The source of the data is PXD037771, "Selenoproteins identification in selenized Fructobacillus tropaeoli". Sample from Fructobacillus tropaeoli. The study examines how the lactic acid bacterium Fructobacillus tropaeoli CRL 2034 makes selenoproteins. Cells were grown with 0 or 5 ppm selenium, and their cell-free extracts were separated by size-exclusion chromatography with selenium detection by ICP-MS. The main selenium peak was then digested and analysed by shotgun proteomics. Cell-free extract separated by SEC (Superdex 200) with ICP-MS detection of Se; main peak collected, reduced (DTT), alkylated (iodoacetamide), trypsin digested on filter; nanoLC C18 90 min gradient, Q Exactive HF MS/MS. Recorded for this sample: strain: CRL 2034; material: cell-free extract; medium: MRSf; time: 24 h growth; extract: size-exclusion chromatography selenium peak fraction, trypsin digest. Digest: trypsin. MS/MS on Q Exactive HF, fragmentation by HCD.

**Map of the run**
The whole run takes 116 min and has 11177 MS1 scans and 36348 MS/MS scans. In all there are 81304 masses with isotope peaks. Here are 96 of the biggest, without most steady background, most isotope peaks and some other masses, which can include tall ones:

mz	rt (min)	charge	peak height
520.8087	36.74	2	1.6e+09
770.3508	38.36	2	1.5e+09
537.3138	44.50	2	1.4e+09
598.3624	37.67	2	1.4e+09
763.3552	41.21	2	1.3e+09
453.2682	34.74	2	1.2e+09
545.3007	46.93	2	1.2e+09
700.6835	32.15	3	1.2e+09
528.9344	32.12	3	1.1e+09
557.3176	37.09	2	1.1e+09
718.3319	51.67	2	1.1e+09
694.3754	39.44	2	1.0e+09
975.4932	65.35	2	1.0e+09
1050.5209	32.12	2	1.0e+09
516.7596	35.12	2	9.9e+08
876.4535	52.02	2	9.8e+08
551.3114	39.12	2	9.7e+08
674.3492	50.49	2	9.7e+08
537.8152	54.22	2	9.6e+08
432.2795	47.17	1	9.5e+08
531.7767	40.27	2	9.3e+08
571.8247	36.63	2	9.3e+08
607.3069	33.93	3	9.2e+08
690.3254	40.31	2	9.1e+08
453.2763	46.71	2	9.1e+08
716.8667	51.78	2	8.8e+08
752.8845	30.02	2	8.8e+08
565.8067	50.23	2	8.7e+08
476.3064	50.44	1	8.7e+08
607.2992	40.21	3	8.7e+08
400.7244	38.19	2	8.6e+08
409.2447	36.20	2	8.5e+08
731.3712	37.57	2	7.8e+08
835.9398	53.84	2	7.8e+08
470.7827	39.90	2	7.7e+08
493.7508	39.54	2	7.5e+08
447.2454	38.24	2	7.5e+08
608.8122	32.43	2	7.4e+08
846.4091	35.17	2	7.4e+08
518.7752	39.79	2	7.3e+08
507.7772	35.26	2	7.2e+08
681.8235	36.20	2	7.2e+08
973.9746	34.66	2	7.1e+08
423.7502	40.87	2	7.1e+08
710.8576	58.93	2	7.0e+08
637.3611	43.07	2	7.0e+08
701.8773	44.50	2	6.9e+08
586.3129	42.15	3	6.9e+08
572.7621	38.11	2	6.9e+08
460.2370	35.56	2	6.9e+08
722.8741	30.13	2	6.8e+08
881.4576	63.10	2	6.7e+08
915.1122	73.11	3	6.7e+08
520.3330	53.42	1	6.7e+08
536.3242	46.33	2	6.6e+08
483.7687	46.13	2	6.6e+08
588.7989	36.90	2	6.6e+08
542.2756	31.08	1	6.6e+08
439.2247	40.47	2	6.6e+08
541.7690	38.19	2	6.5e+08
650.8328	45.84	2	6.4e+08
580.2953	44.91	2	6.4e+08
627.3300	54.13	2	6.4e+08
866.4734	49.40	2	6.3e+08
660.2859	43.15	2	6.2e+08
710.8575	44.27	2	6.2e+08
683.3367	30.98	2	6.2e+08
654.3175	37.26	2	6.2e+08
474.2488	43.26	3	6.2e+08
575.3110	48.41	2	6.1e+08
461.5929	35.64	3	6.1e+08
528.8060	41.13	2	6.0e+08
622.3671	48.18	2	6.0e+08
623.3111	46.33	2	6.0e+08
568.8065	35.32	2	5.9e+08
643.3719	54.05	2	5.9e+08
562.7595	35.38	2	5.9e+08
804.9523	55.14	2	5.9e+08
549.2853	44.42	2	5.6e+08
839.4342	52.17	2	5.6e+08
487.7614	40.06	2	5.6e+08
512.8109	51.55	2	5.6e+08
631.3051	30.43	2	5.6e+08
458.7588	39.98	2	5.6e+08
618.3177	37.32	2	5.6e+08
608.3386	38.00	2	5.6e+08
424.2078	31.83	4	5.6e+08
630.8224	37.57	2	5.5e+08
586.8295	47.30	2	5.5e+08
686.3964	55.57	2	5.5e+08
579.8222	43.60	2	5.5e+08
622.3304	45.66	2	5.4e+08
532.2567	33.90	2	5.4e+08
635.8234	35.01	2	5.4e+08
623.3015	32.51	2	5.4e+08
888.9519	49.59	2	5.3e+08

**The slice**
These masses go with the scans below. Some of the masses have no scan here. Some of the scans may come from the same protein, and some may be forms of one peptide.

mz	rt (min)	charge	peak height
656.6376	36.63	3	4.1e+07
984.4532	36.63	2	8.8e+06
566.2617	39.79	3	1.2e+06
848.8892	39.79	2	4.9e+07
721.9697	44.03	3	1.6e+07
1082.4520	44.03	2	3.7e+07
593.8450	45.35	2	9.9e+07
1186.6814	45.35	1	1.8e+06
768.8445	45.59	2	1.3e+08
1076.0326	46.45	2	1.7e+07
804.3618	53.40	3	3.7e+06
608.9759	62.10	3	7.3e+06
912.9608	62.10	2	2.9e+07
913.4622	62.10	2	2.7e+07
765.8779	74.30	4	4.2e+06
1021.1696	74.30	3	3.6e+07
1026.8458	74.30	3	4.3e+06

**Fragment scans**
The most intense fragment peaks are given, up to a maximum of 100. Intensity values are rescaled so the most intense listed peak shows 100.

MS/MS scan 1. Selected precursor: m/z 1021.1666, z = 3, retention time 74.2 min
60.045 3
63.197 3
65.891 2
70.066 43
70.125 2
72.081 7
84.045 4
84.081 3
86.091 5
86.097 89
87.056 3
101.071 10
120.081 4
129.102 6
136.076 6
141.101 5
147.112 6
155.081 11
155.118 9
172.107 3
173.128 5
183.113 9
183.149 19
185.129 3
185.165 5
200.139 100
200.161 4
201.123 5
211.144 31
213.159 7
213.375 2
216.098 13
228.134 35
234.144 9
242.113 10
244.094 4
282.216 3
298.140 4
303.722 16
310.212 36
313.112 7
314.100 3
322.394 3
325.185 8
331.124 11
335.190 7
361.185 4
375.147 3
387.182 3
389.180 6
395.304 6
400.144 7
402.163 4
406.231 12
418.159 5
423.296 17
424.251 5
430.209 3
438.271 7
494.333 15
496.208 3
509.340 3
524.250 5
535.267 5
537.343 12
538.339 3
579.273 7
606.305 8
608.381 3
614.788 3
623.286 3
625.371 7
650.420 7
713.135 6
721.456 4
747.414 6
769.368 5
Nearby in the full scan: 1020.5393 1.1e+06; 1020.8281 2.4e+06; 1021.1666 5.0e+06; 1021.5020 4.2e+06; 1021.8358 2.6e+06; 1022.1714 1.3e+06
ID: NIPIVLAMYDTASQDSLAPGSFYAEATSK at M+1
Match confidence: 0.95
Source protein: Uncharacterized conserved protein involved in sex pheromone biosynthesis (CamS) (R53137_KAKDMLNK_01254, A0ABM9MYY1)
Peak labels:
147.112 → y1 +K
234.144 → y2 +S
335.190 → y3 +T
406.231 → y4 +A
535.267 → y5 +E
606.305 → y6 +A
769.368 → y7 +Y
579.273 → y11(2+)
614.788 → y12(2+) +A
228.134 → b2 +NI
325.185 → b3 +P
438.271 → b4 +I
537.343 → b5 +V
650.420 → b6 +L
721.456 → b7 +A
129.102 → y1-H2O
87.056 → a1
200.139 → a2
509.340 → a5
155.081 → int(PG)
173.128 → int(SL-CO)
183.113 → int(SL-H2O)
183.149 → int(IP-CO)
185.129 → int(LA)
185.165 → int(IV-CO)
201.123 → int(SL)
211.144 → int(IP)
213.159 → int(IV)
216.098 → int(SQ)
242.113 → int(PGS)
244.094 → int(QD)
310.212 → int(PIV)
313.112 → int(SQD-H2O)
331.124 → int(SQD)
375.147 → int(DTAS)
389.180 → int(PGSF)
402.163 → int(ASQD)
423.296 → int(IPIV)
494.333 → int(PIVLA)
625.371 → int(PIVLAM)
60.045 → S immonium
70.066 → P immonium
72.081 → V immonium
84.045 → E-H2O immonium
84.081 → K-NH3 immonium
86.097 → L/I immonium
101.071 → Q immonium
120.081 → F immonium
136.076 → Y immonium

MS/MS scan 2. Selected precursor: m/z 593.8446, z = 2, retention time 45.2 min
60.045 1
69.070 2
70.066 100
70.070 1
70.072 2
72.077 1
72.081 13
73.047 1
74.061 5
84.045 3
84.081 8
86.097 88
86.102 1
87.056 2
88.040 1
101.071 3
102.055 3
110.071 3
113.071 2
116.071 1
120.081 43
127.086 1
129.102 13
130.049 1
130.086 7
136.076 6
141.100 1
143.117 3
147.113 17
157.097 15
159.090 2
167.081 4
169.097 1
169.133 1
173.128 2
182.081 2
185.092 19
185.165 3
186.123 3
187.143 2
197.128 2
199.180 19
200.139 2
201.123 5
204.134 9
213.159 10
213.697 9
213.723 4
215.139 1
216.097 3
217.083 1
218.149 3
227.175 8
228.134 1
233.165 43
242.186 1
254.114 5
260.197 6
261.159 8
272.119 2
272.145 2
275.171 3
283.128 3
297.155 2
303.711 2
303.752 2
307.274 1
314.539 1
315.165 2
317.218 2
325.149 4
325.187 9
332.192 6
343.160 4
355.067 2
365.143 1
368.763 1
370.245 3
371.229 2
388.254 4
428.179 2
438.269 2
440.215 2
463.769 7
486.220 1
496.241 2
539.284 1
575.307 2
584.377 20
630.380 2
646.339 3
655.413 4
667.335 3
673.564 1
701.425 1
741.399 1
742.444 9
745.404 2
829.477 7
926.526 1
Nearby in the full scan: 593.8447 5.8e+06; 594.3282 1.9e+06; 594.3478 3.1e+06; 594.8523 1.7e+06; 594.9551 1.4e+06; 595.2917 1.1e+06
ID: FLPSSAPVQIK
Match confidence: 0.99
Source protein: Uncharacterized conserved protein involved in sex pheromone biosynthesis (CamS) (R53137_KAKDMLNK_01254, A0ABM9MYY1)
Peak labels:
147.113 → y1 +K
260.197 → y2 +I
388.254 → y3 +Q
584.377 → y5 +PV
655.413 → y6 +A
742.444 → y7 +S
829.477 → y8 +S
926.526 → y9 +P
463.769 → y9(2+)
261.159 → b2 +FL
129.102 → y1-H2O
130.086 → y1-NH3
242.186 → y2-H2O
370.245 → y3-H2O
371.229 → y3-NH3
233.165 → a2
141.100 → int(AP-CO)
157.097 → int(PS-CO)
167.081 → int(PS-H2O)
169.097 → int(AP)
169.133 → int(PV-CO)
185.092 → int(PS)
197.128 → int(PV)
200.139 → int(VQ-CO)
228.134 → int(VQ)
325.187 → int(PVQ)
343.160 → int(PSSA)
438.269 → int(PVQI)
440.215 → int(PSSAP)
539.284 → int(PSSAPV)
60.045 → S immonium
70.066 → P immonium
72.081 → V immonium
84.045 → Q-NH3 immonium
84.081 → K-NH3 immonium
86.097 → L/I immonium
101.071 → Q immonium
120.081 → F immonium

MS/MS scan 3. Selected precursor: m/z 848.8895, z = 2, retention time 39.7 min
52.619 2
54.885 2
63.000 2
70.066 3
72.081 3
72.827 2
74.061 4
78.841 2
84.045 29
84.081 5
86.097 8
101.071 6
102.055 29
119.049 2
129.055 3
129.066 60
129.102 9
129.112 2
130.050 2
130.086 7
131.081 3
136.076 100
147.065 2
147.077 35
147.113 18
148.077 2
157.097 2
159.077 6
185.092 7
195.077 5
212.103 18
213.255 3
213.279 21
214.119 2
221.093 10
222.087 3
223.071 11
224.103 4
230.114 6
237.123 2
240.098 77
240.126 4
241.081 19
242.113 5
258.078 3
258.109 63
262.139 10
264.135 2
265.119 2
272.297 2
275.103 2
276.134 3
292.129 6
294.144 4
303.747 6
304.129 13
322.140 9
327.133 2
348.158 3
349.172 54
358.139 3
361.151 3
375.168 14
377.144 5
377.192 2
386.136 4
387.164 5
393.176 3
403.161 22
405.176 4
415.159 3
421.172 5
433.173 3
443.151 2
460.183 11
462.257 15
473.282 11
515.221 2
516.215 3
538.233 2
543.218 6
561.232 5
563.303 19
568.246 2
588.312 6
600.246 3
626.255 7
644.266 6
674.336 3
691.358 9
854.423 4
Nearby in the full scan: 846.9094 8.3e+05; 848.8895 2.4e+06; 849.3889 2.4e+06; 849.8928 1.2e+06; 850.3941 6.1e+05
ID: EQYGTTYYQTISDK
Match confidence: 0.99
Source protein: Uncharacterized conserved protein involved in sex pheromone biosynthesis (CamS) (R53137_KAKDMLNK_01254, A0ABM9MYY1)
Peak labels:
147.113 → y1 +K
262.139 → y2 +D
349.172 → y3 +S
462.257 → y4 +I
563.303 → y5 +T
691.358 → y6 +Q
854.423 → y7 +Y
258.109 → b2 +EQ
421.172 → b3 +Y
129.102 → y1-H2O
130.086 → y1-NH3
674.336 → y6-NH3
240.098 → b2-H2O
241.081 → b2-NH3
403.161 → b3-H2O
460.183 → b4-H2O
561.232 → b5-H2O
102.055 → a1
230.114 → a2
393.176 → a3
131.081 → int(GT-CO)
159.077 → int(GT)
221.093 → int(YG)
237.123 → int(TY-CO)
264.135 → int(QY-CO)
265.119 → int(TY)
292.129 → int(QY)
304.129 → int(YGT-H2O)
322.140 → int(YGT)
327.133 → int(YY)
74.061 → T immonium
84.045 → E-H2O immonium
84.081 → K-NH3 immonium
86.097 → L/I immonium
101.071 → Q immonium
136.076 → Y immonium

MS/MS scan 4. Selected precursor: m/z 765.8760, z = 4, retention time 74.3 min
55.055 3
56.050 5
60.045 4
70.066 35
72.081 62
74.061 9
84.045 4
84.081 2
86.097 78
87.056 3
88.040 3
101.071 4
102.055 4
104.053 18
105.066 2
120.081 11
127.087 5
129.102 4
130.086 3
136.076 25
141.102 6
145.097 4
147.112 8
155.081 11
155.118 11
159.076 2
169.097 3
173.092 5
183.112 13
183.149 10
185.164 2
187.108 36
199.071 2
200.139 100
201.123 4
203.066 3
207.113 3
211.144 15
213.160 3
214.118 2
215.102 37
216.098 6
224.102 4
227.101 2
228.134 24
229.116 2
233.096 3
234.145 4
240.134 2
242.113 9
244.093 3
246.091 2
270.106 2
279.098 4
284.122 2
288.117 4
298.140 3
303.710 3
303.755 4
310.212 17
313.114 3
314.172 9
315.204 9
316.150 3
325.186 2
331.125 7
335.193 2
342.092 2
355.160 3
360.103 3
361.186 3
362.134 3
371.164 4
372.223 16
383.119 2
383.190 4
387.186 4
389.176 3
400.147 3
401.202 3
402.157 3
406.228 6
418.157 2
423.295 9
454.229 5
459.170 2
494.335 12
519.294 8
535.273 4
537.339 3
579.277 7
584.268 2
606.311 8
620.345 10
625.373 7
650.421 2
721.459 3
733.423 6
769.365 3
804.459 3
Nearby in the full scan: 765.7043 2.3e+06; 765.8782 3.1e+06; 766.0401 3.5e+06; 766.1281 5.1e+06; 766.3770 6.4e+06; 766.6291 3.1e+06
ID: NIPIVLAMYDTASQDSLAPGSFYAEATSK
Match confidence: 0.90
Source protein: Uncharacterized conserved protein involved in sex pheromone biosynthesis (CamS) (R53137_KAKDMLNK_01254, A0ABM9MYY1)
Peak labels:
147.112 → y1 +K
74.061 → y1(2+)
234.145 → y2 +S
335.193 → y3 +T
406.228 → y4 +A
535.273 → y5 +E
606.311 → y6 +A
769.365 → y7 +Y
579.277 → y11(2+)
228.134 → b2 +NI
325.186 → b3 +P
537.339 → b5 +IV
650.421 → b6 +L
721.459 → b7 +A
129.102 → y1-H2O
130.086 → y1-NH3
87.056 → a1
200.139 → a2
127.087 → int(PG-CO)
141.102 → int(AP-CO)
145.097 → int(TA-CO)
155.081 → int(PG)
159.076 → int(AS)
169.097 → int(AP)
173.092 → int(TA)
183.112 → int(SL-H2O)
183.149 → int(IP-CO)
185.164 → int(IV-CO)
201.123 → int(SL)
203.066 → int(DS)
211.144 → int(IP)
213.160 → int(IV)
216.098 → int(SQ)
224.102 → int(PGS-H2O)
242.113 → int(PGS)
244.093 → int(QD)
270.106 → int(DTA-H2O)
279.098 → int(YD)
288.117 → int(DTA)
298.140 → int(DSL-H2O)
310.212 → int(PIV)
313.114 → int(SQD-H2O)
316.150 → int(DSL)
331.125 → int(SQD)
387.186 → int(DSLA)
418.157 → int(SQDS)
423.295 → int(IPIV)
494.335 → int(PIVLA)
625.373 → int(PIVLAM)
60.045 → S immonium
70.066 → P immonium
72.081 → V immonium
84.045 → E-H2O immonium
84.081 → K-NH3 immonium
86.097 → L/I immonium
88.040 → D immonium
101.071 → Q immonium
102.055 → E immonium
104.053 → M immonium
120.081 → F immonium
136.076 → Y immonium

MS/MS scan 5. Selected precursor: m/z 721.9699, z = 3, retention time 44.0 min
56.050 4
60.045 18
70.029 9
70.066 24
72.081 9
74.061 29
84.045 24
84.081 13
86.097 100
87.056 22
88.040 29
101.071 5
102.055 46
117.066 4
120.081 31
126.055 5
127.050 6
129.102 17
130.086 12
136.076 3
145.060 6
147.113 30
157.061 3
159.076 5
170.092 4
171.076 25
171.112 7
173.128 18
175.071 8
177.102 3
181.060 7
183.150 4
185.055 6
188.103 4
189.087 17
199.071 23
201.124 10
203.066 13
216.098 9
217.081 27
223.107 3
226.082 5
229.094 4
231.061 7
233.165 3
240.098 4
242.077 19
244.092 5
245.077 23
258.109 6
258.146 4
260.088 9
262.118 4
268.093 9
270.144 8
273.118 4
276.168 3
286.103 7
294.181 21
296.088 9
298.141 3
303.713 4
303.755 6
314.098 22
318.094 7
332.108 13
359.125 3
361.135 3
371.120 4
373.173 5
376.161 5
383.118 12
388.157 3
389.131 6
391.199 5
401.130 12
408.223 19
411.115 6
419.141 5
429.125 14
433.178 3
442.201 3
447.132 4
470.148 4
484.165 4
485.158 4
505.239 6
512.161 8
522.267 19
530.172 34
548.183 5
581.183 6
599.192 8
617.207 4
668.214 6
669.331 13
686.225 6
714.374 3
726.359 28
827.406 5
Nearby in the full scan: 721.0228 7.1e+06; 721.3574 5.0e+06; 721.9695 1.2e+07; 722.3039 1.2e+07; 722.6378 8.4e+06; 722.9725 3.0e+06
ID: ESDDTSSLGSDENTGFNNFK
Match confidence: 0.99
Source protein: Uncharacterized conserved protein involved in sex pheromone biosynthesis (CamS) (R53137_KAKDMLNK_01254, A0ABM9MYY1)
Peak labels:
147.113 → y1 +K
74.061 → y1(2+)
294.181 → y2 +F
408.223 → y3 +N
522.267 → y4 +N
669.331 → y5 +F
726.359 → y6 +G
827.406 → y7 +T
217.081 → b2 +ES
332.108 → b3 +D
447.132 → b4 +D
548.183 → b5 +T
129.102 → y1-H2O
130.086 → y1-NH3
391.199 → y3-NH3
505.239 → y4-NH3
199.071 → b2-H2O
314.098 → b3-H2O
429.125 → b4-H2O
530.172 → b5-H2O
617.207 → b6-H2O
102.055 → a1
189.087 → a2
419.141 → a4
117.066 → int(GS-CO)
127.050 → int(GS-H2O)
145.060 → int(GS)
157.061 → int(SS-H2O)
159.076 → int(TG)
171.112 → int(LG)
173.128 → int(SL-CO)
175.071 → int(SS)
185.055 → int(SD-H2O)
188.103 → int(NT-CO)
201.124 → int(SL)
203.066 → int(SD)
216.098 → int(NT)
226.082 → int(EN-H2O)
229.094 → int(NN)
231.061 → int(DD)
242.077 → int(GSD-H2O)
244.092 → int(EN)
245.077 → int(DE)
258.146 → int(SLG)
260.088 → int(GSD)
262.118 → int(FN)
273.118 → int(NTG)
318.094 → int(SDD)
373.173 → int(LGSD)
376.161 → int(FNN)
389.131 → int(GSDE)
60.045 → S immonium
84.045 → E-H2O immonium
84.081 → K-NH3 immonium
86.097 → L/I immonium
87.056 → N immonium
88.040 → D immonium
120.081 → F immonium

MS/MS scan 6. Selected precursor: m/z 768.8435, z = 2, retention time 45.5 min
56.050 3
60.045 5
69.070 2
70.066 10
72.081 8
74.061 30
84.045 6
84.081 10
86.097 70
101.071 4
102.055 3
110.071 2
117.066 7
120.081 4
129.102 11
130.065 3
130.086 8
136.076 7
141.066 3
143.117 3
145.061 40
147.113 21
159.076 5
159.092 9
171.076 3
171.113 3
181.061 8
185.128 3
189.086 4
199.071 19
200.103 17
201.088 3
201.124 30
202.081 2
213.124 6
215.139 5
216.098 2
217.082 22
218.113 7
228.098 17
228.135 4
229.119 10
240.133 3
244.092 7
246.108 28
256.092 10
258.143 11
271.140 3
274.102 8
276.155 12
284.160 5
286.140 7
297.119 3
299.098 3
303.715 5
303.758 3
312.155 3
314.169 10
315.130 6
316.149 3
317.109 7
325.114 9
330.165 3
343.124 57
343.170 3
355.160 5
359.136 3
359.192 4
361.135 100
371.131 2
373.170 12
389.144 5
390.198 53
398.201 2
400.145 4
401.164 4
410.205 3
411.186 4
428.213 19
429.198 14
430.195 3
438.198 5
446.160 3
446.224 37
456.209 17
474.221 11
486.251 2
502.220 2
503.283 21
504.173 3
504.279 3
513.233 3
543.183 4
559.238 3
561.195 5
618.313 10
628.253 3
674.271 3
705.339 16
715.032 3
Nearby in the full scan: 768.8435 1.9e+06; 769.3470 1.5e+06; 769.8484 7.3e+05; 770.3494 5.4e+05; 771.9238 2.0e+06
ID: SGTDIGDWSDINEK
Match confidence: 0.99
Source protein: Uncharacterized conserved protein involved in sex pheromone biosynthesis (CamS) (R53137_KAKDMLNK_01254, A0ABM9MYY1)
Peak labels:
147.113 → y1 +K
276.155 → y2 +E
390.198 → y3 +N
503.283 → y4 +I
618.313 → y5 +D
705.339 → y6 +S
145.061 → b2 +SG
246.108 → b3 +T
361.135 → b4 +D
474.221 → b5 +I
129.102 → y1-H2O
130.086 → y1-NH3
258.143 → y2-H2O
373.170 → y3-NH3
486.251 → y4-NH3
228.098 → b3-H2O
343.124 → b4-H2O
456.209 → b5-H2O
513.233 → b6-H2O
628.253 → b7-H2O
60.045 → a1
117.066 → a2
218.113 → a3
446.224 → a5
141.066 → int(GT-H2O)
143.117 → int(IG-CO)
159.076 → int(GT)
171.113 → int(IG)
189.086 → int(TD-CO)
199.071 → int(TD-H2O)
201.124 → int(DI-CO)
216.098 → int(NE-CO)
217.082 → int(TD)
228.135 → int(IN)
229.119 → int(DI)
244.092 → int(NE)
256.092 → int(GTD-H2O)
274.102 → int(GTD)
286.140 → int(DIG)
312.155 → int(TDI-H2O)
316.149 → int(SDI)
330.165 → int(TDI)
359.136 → int(GDW)
389.144 → int(DWS)
401.164 → int(DIGD)
430.195 → int(SDIN)
504.173 → int(DWSD)
74.061 → T immonium
84.045 → E-H2O immonium
84.081 → K-NH3 immonium
86.097 → L/I immonium
102.055 → E immonium
159.092 → W immonium

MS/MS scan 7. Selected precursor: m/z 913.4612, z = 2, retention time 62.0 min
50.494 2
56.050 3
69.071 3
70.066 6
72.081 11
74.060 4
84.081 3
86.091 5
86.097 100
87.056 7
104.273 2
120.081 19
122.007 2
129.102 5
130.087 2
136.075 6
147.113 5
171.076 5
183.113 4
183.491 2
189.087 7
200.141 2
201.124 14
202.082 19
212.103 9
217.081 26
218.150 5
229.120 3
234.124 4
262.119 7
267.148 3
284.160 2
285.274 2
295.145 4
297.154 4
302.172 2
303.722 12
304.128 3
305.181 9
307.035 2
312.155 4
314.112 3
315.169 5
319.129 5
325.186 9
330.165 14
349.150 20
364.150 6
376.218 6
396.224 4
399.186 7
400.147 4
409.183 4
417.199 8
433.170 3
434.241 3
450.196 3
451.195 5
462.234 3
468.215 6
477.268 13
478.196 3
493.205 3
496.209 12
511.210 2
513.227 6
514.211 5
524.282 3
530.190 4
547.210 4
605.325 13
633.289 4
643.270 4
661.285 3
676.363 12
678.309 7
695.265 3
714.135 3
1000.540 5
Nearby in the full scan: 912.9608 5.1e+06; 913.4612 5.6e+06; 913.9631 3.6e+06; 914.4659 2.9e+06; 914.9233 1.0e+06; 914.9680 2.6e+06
ID: TDISNFFPNIAGATASAK at M+1
Match confidence: 0.99
Source protein: Uncharacterized conserved protein involved in sex pheromone biosynthesis (CamS) (R53137_KAKDMLNK_01254, A0ABM9MYY1)
Peak labels:
147.113 → y1 +K
218.150 → y2 +A
305.181 → y3 +S
376.218 → y4 +A
477.268 → y5 +T
605.325 → y7 +GA
676.363 → y8 +A
1000.540 → y11 +PNI
217.081 → b2 +TD
330.165 → b3 +I
417.199 → b4 +S
678.309 → b6 +NF
129.102 → y1-H2O
130.087 → y1-NH3
200.141 → y2-H2O
201.124 → y2-NH3
312.155 → b3-H2O
399.186 → b4-H2O
513.227 → b5-H2O
514.211 → b5-NH3
661.285 → b6-NH3
74.060 → a1
189.087 → a2
302.172 → a3
202.082 → int(SN)
212.103 → int(PN)
229.120 → int(DI)
234.124 → int(NF-CO)
262.119 → int(NF)
267.148 → int(FF-CO)
295.145 → int(FF)
297.154 → int(ISN-H2O)
315.169 → int(ISN)
325.186 → int(PNI)
349.150 → int(SNF)
396.224 → int(PNIA)
462.234 → int(ISNF)
524.282 → int(PNIAGA)
70.066 → P immonium
84.081 → K-NH3 immonium
86.097 → L/I immonium
87.056 → N immonium
120.081 → F immonium

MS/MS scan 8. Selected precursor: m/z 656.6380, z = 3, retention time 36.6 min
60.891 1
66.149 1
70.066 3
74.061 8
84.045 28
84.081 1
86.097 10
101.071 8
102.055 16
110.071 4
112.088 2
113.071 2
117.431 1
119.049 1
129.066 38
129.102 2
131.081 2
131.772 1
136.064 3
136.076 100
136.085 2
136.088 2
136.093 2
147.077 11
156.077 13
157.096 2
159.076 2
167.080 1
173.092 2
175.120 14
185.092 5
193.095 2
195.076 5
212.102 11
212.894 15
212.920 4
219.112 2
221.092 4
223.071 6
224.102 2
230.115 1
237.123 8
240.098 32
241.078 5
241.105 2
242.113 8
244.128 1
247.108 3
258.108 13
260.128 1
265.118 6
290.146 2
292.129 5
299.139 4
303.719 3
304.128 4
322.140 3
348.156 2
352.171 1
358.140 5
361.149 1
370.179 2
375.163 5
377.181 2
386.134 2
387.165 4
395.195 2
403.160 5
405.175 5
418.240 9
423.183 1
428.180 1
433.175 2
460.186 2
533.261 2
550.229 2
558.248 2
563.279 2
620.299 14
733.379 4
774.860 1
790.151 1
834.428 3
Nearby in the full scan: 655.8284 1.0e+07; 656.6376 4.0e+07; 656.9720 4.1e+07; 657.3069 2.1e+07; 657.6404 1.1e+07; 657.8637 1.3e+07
Relative to scan 3, the neutral mass is about 271.13 Da heavier. The peaks in common include that scan's b2. Shifted by that mass: scan 3's y1 to 418.240 (y3 here), y2 to 533.261 (y4 here), y3 to 620.299 (y5 here), y4 to 733.379 (y6 here), y5 to 834.428 (y7 here).
ID: EQYGTTYYQTISDKDR
Match confidence: 0.99
Source protein: Uncharacterized conserved protein involved in sex pheromone biosynthesis (CamS) (R53137_KAKDMLNK_01254, A0ABM9MYY1)
Peak labels:
175.120 → y1 +R
290.146 → y2 +D
418.240 → y3 +K
533.261 → y4 +D
620.299 → y5 +S
733.379 → y6 +I
834.428 → y7 +T
563.279 → y9(2+) +YQ
258.108 → b2 +EQ
240.098 → b2-H2O
241.078 → b2-NH3
403.160 → b3-H2O
460.186 → b4-H2O
102.055 → a1
230.115 → a2
131.081 → int(GT-CO)
159.076 → int(GT)
193.095 → int(YG-CO)
221.092 → int(YG)
237.123 → int(TY-CO)
244.128 → int(DK)
247.108 → int(TY-H2O)
265.118 → int(TY)
292.129 → int(QY)
304.128 → int(YGT-H2O)
322.140 → int(YGT)
423.183 → int(YGTT)
428.180 → int(TYY)
74.061 → T immonium
84.045 → E-H2O immonium
84.081 → K-NH3 immonium
86.097 → L/I immonium
101.071 → Q immonium
112.088 → R-NH3 immonium
136.076 → Y immonium

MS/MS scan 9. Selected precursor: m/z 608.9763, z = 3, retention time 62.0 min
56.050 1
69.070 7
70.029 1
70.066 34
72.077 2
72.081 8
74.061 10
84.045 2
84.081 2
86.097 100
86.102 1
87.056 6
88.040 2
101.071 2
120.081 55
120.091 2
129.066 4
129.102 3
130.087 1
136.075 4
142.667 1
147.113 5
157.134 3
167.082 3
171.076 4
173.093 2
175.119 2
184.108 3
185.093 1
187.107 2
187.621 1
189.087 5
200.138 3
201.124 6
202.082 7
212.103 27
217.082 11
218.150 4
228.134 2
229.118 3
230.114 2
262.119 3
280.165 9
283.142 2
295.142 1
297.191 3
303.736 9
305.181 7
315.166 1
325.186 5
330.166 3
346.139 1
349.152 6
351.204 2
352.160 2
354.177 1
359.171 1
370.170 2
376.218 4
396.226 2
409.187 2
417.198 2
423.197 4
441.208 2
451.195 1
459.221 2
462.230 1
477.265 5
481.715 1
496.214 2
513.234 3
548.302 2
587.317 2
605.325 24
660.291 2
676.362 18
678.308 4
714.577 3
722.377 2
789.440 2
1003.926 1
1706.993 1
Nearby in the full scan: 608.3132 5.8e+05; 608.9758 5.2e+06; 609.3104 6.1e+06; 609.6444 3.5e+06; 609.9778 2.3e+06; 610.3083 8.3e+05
ID: TDISNFFPNIAGATASAK
Match confidence: 0.99
Source protein: Uncharacterized conserved protein involved in sex pheromone biosynthesis (CamS) (R53137_KAKDMLNK_01254, A0ABM9MYY1)
Peak labels:
147.113 → y1 +K
74.061 → y1(2+)
218.150 → y2 +A
305.181 → y3 +S
376.218 → y4 +A
477.265 → y5 +T
548.302 → y6 +A
605.325 → y7 +G
676.362 → y8 +A
789.440 → y9 +I
217.082 → b2 +TD
330.166 → b3 +I
417.198 → b4 +S
678.308 → b6 +NF
129.102 → y1-H2O
130.087 → y1-NH3
200.138 → y2-H2O
201.124 → y2-NH3
587.317 → y7-H2O
513.234 → b5-H2O
660.291 → b6-H2O
189.087 → a2
101.071 → int(AG-CO)
129.066 → int(AG)
173.093 → int(AT)
184.108 → int(PN-CO)
202.082 → int(SN)
212.103 → int(PN)
228.134 → int(NI)
229.118 → int(DI)
230.114 → int(GAT)
262.119 → int(NF)
295.142 → int(FF)
315.166 → int(ISN)
325.186 → int(PNI)
349.152 → int(SNF)
359.171 → int(FPN)
396.226 → int(PNIA)
409.187 → int(NFF)
462.230 → int(ISNF)
70.066 → P immonium
84.081 → K-NH3 immonium
86.097 → L/I immonium
87.056 → N immonium
88.040 → D immonium
120.081 → F immonium

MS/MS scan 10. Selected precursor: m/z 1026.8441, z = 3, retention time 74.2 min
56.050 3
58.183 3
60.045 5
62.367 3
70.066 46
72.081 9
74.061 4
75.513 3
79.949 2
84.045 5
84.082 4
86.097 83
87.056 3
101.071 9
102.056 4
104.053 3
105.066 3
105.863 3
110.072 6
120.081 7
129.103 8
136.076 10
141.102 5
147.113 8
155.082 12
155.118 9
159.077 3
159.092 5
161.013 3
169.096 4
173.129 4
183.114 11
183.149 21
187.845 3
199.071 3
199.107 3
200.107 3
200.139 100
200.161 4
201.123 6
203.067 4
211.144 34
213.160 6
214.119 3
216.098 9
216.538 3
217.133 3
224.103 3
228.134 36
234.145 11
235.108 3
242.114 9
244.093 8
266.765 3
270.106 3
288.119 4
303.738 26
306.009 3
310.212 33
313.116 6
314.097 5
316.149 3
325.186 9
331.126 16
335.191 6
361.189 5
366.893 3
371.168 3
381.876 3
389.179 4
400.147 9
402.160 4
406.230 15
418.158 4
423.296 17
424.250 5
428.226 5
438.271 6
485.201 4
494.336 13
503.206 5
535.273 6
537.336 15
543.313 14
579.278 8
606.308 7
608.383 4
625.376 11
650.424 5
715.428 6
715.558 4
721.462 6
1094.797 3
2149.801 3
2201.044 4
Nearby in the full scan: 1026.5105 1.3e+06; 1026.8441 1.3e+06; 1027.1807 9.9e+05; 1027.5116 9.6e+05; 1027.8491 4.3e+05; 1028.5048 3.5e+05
ID: NIPIVLAM(+15.99)YDTASQDSLAPGSFYAEATSK at M+2
Match confidence: 0.90
Source protein: Uncharacterized conserved protein involved in sex pheromone biosynthesis (CamS) (R53137_KAKDMLNK_01254, A0ABM9MYY1)
Peak labels:
147.113 → y1 +K
74.061 → y1(2+)
234.145 → y2 +S
335.191 → y3 +T
406.230 → y4 +A
535.273 → y5 +E
606.308 → y6 +A
579.278 → y11(2+)
228.134 → b2 +NI
325.186 → b3 +P
438.271 → b4 +I
537.336 → b5 +V
650.424 → b6 +L
721.462 → b7 +A
129.103 → y1-H2O
87.056 → a1
200.139 → a2
141.102 → int(AP-CO)
155.082 → int(PG)
159.077 → int(AS)
169.096 → int(AP)
173.129 → int(SL-CO)
183.114 → int(SL-H2O)
183.149 → int(IP-CO)
201.123 → int(SL)
203.067 → int(DS)
211.144 → int(IP)
213.160 → int(IV)
216.098 → int(SQ)
224.103 → int(PGS-H2O)
235.108 → int(SF)
242.114 → int(PGS)
244.093 → int(QD)
270.106 → int(DTA-H2O)
288.119 → int(DTA)
310.212 → int(PIV)
313.116 → int(SQD-H2O)
316.149 → int(DSL)
331.126 → int(SQD)
389.179 → int(PGSF)
402.160 → int(ASQD)
418.158 → int(SQDS)
423.296 → int(IPIV)
494.336 → int(PIVLA)
60.045 → S immonium
70.066 → P immonium
72.081 → V immonium
84.045 → E-H2O immonium
84.082 → K-NH3 immonium
86.097 → L/I immonium
101.071 → Q immonium
102.056 → E immonium
104.053 → M immonium
120.081 → F immonium
136.076 → Y immonium

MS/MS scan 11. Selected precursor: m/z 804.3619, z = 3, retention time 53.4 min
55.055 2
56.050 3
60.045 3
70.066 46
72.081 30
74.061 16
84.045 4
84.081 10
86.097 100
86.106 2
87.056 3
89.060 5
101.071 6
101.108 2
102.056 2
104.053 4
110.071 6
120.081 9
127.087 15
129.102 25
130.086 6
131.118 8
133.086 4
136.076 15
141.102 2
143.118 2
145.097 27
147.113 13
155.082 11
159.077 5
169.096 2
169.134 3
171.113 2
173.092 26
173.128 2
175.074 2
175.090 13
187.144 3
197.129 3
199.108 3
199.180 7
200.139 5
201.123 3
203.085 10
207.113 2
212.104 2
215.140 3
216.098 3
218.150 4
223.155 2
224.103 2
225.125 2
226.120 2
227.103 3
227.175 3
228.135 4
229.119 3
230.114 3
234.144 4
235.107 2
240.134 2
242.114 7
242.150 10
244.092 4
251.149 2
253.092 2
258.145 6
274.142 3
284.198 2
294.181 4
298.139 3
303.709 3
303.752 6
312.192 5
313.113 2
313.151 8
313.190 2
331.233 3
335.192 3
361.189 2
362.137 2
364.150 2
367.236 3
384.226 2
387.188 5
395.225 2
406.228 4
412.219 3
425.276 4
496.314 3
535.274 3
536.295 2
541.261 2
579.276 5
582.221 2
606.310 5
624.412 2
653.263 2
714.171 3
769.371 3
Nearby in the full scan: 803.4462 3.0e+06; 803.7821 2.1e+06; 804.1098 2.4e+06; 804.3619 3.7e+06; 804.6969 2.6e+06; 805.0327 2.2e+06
Against scan 4, the neutral mass is about 649.41 Da lighter. The peaks in common include that scan's y1(2+), y2, y3, y4, y5, y6, y7 and y11(2+).
ID: AMYDTASQDSLAPGSFYAEATSK
Match confidence: 0.95
Source protein: Uncharacterized conserved protein involved in sex pheromone biosynthesis (CamS) (R53137_KAKDMLNK_01254, A0ABM9MYY1)
Peak labels:
147.113 → y1 +K
74.061 → y1(2+)
234.144 → y2 +S
335.192 → y3 +T
406.228 → y4 +A
535.274 → y5 +E
606.310 → y6 +A
769.371 → y7 +Y
579.276 → y11(2+)
203.085 → b2 +AM
582.221 → b5 +YDT
653.263 → b6 +A
129.102 → y1-H2O
130.086 → y1-NH3
175.090 → a2
127.087 → int(PG-CO)
141.102 → int(AP-CO)
145.097 → int(TA-CO)
155.082 → int(PG)
159.077 → int(AS)
169.096 → int(AP)
173.092 → int(TA)
173.128 → int(SL-CO)
201.123 → int(SL)
207.113 → int(SF-CO)
216.098 → int(SQ)
224.103 → int(PGS-H2O)
226.120 → int(APG)
235.107 → int(SF)
242.114 → int(PGS)
244.092 → int(QD)
313.151 → int(APGS)
364.150 → int(YAE)
387.188 → int(DSLA)
60.045 → S immonium
70.066 → P immonium
84.045 → E-H2O immonium
84.081 → K-NH3 immonium
86.097 → L/I immonium
101.071 → Q immonium
101.108 → K immonium
102.056 → E immonium
104.053 → M immonium
120.081 → F immonium
136.076 → Y immonium

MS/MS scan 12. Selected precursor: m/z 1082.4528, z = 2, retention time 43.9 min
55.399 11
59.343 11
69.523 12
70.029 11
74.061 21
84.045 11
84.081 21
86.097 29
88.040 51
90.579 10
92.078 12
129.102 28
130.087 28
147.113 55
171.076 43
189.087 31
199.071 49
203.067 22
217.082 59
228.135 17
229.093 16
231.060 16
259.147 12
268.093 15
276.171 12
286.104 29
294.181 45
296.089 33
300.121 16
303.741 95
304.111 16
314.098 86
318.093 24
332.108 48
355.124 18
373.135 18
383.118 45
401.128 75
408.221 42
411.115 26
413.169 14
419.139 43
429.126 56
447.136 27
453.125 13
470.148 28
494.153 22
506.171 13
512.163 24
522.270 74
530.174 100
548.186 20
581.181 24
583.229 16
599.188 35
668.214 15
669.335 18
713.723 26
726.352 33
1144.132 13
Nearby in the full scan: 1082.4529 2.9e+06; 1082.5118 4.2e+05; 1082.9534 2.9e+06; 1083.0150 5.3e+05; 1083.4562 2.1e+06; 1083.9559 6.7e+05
Same neutral mass as scan 5, at another charge and at about the same time. Recurring here: scan 5's b4, b5, y1, y2, y3, y4, y5 and y6.
ID: ESDDTSSLGSDENTGFNNFK
Match confidence: 0.99
Source protein: Uncharacterized conserved protein involved in sex pheromone biosynthesis (CamS) (R53137_KAKDMLNK_01254, A0ABM9MYY1)
Peak labels:
147.113 → y1 +K
294.181 → y2 +F
408.221 → y3 +N
522.270 → y4 +N
669.335 → y5 +F
726.352 → y6 +G
217.082 → b2 +ES
332.108 → b3 +D
447.136 → b4 +D
548.186 → b5 +T
129.102 → y1-H2O
130.087 → y1-NH3
276.171 → y2-H2O
199.071 → b2-H2O
314.098 → b3-H2O
429.126 → b4-H2O
530.174 → b5-H2O
189.087 → a2
304.111 → a3
419.139 → a4
203.067 → int(SD)
229.093 → int(NN)
231.060 → int(DD)
318.093 → int(SDD)
74.061 → T immonium
84.045 → E-H2O immonium
84.081 → K-NH3 immonium
86.097 → L/I immonium
88.040 → D immonium

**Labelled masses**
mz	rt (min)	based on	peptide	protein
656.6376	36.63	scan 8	EQYGTTYYQTISDKDR	Uncharacterized conserved protein involved in sex pheromone biosynthesis (CamS) (A0ABM9MYY1)
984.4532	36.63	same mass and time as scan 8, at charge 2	EQYGTTYYQTISDKDR	Uncharacterized conserved protein involved in sex pheromone biosynthesis (CamS) (A0ABM9MYY1)
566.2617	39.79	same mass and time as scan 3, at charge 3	EQYGTTYYQTISDK	Uncharacterized conserved protein involved in sex pheromone biosynthesis (CamS) (A0ABM9MYY1)
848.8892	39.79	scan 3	EQYGTTYYQTISDK	Uncharacterized conserved protein involved in sex pheromone biosynthesis (CamS) (A0ABM9MYY1)
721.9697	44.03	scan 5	ESDDTSSLGSDENTGFNNFK	Uncharacterized conserved protein involved in sex pheromone biosynthesis (CamS) (A0ABM9MYY1)
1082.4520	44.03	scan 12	ESDDTSSLGSDENTGFNNFK	Uncharacterized conserved protein involved in sex pheromone biosynthesis (CamS) (A0ABM9MYY1)
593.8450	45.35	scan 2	FLPSSAPVQIK	Uncharacterized conserved protein involved in sex pheromone biosynthesis (CamS) (A0ABM9MYY1)
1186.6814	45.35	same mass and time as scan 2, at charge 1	FLPSSAPVQIK	Uncharacterized conserved protein involved in sex pheromone biosynthesis (CamS) (A0ABM9MYY1)
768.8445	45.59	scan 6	SGTDIGDWSDINEK	Uncharacterized conserved protein involved in sex pheromone biosynthesis (CamS) (A0ABM9MYY1)
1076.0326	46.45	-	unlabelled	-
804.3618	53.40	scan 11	AMYDTASQDSLAPGSFYAEATSK	Uncharacterized conserved protein involved in sex pheromone biosynthesis (CamS) (A0ABM9MYY1)
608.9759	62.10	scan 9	TDISNFFPNIAGATASAK	Uncharacterized conserved protein involved in sex pheromone biosynthesis (CamS) (A0ABM9MYY1)
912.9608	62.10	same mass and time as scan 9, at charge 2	TDISNFFPNIAGATASAK	Uncharacterized conserved protein involved in sex pheromone biosynthesis (CamS) (A0ABM9MYY1)
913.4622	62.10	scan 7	TDISNFFPNIAGATASAK at M+1	Uncharacterized conserved protein involved in sex pheromone biosynthesis (CamS) (A0ABM9MYY1)
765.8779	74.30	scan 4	NIPIVLAMYDTASQDSLAPGSFYAEATSK	Uncharacterized conserved protein involved in sex pheromone biosynthesis (CamS) (A0ABM9MYY1)
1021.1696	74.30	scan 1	NIPIVLAMYDTASQDSLAPGSFYAEATSK at M+1	Uncharacterized conserved protein involved in sex pheromone biosynthesis (CamS) (A0ABM9MYY1)
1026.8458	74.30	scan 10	NIPIVLAM(+15.99)YDTASQDSLAPGSFYAEATSK at M+2	Uncharacterized conserved protein involved in sex pheromone biosynthesis (CamS) (A0ABM9MYY1)

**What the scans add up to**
- Scans 1, 2, 3, 4, 5, 6, 7, 8, 9, 10, 11 and 12: 8 peptides of Uncharacterized conserved protein involved in sex pheromone biosynthesis (CamS) (R53137_KAKDMLNK_01254, A0ABM9MYY1). These scans cover residues 182-197, 221-263, 270-307 and 344-354 of its 381 residues.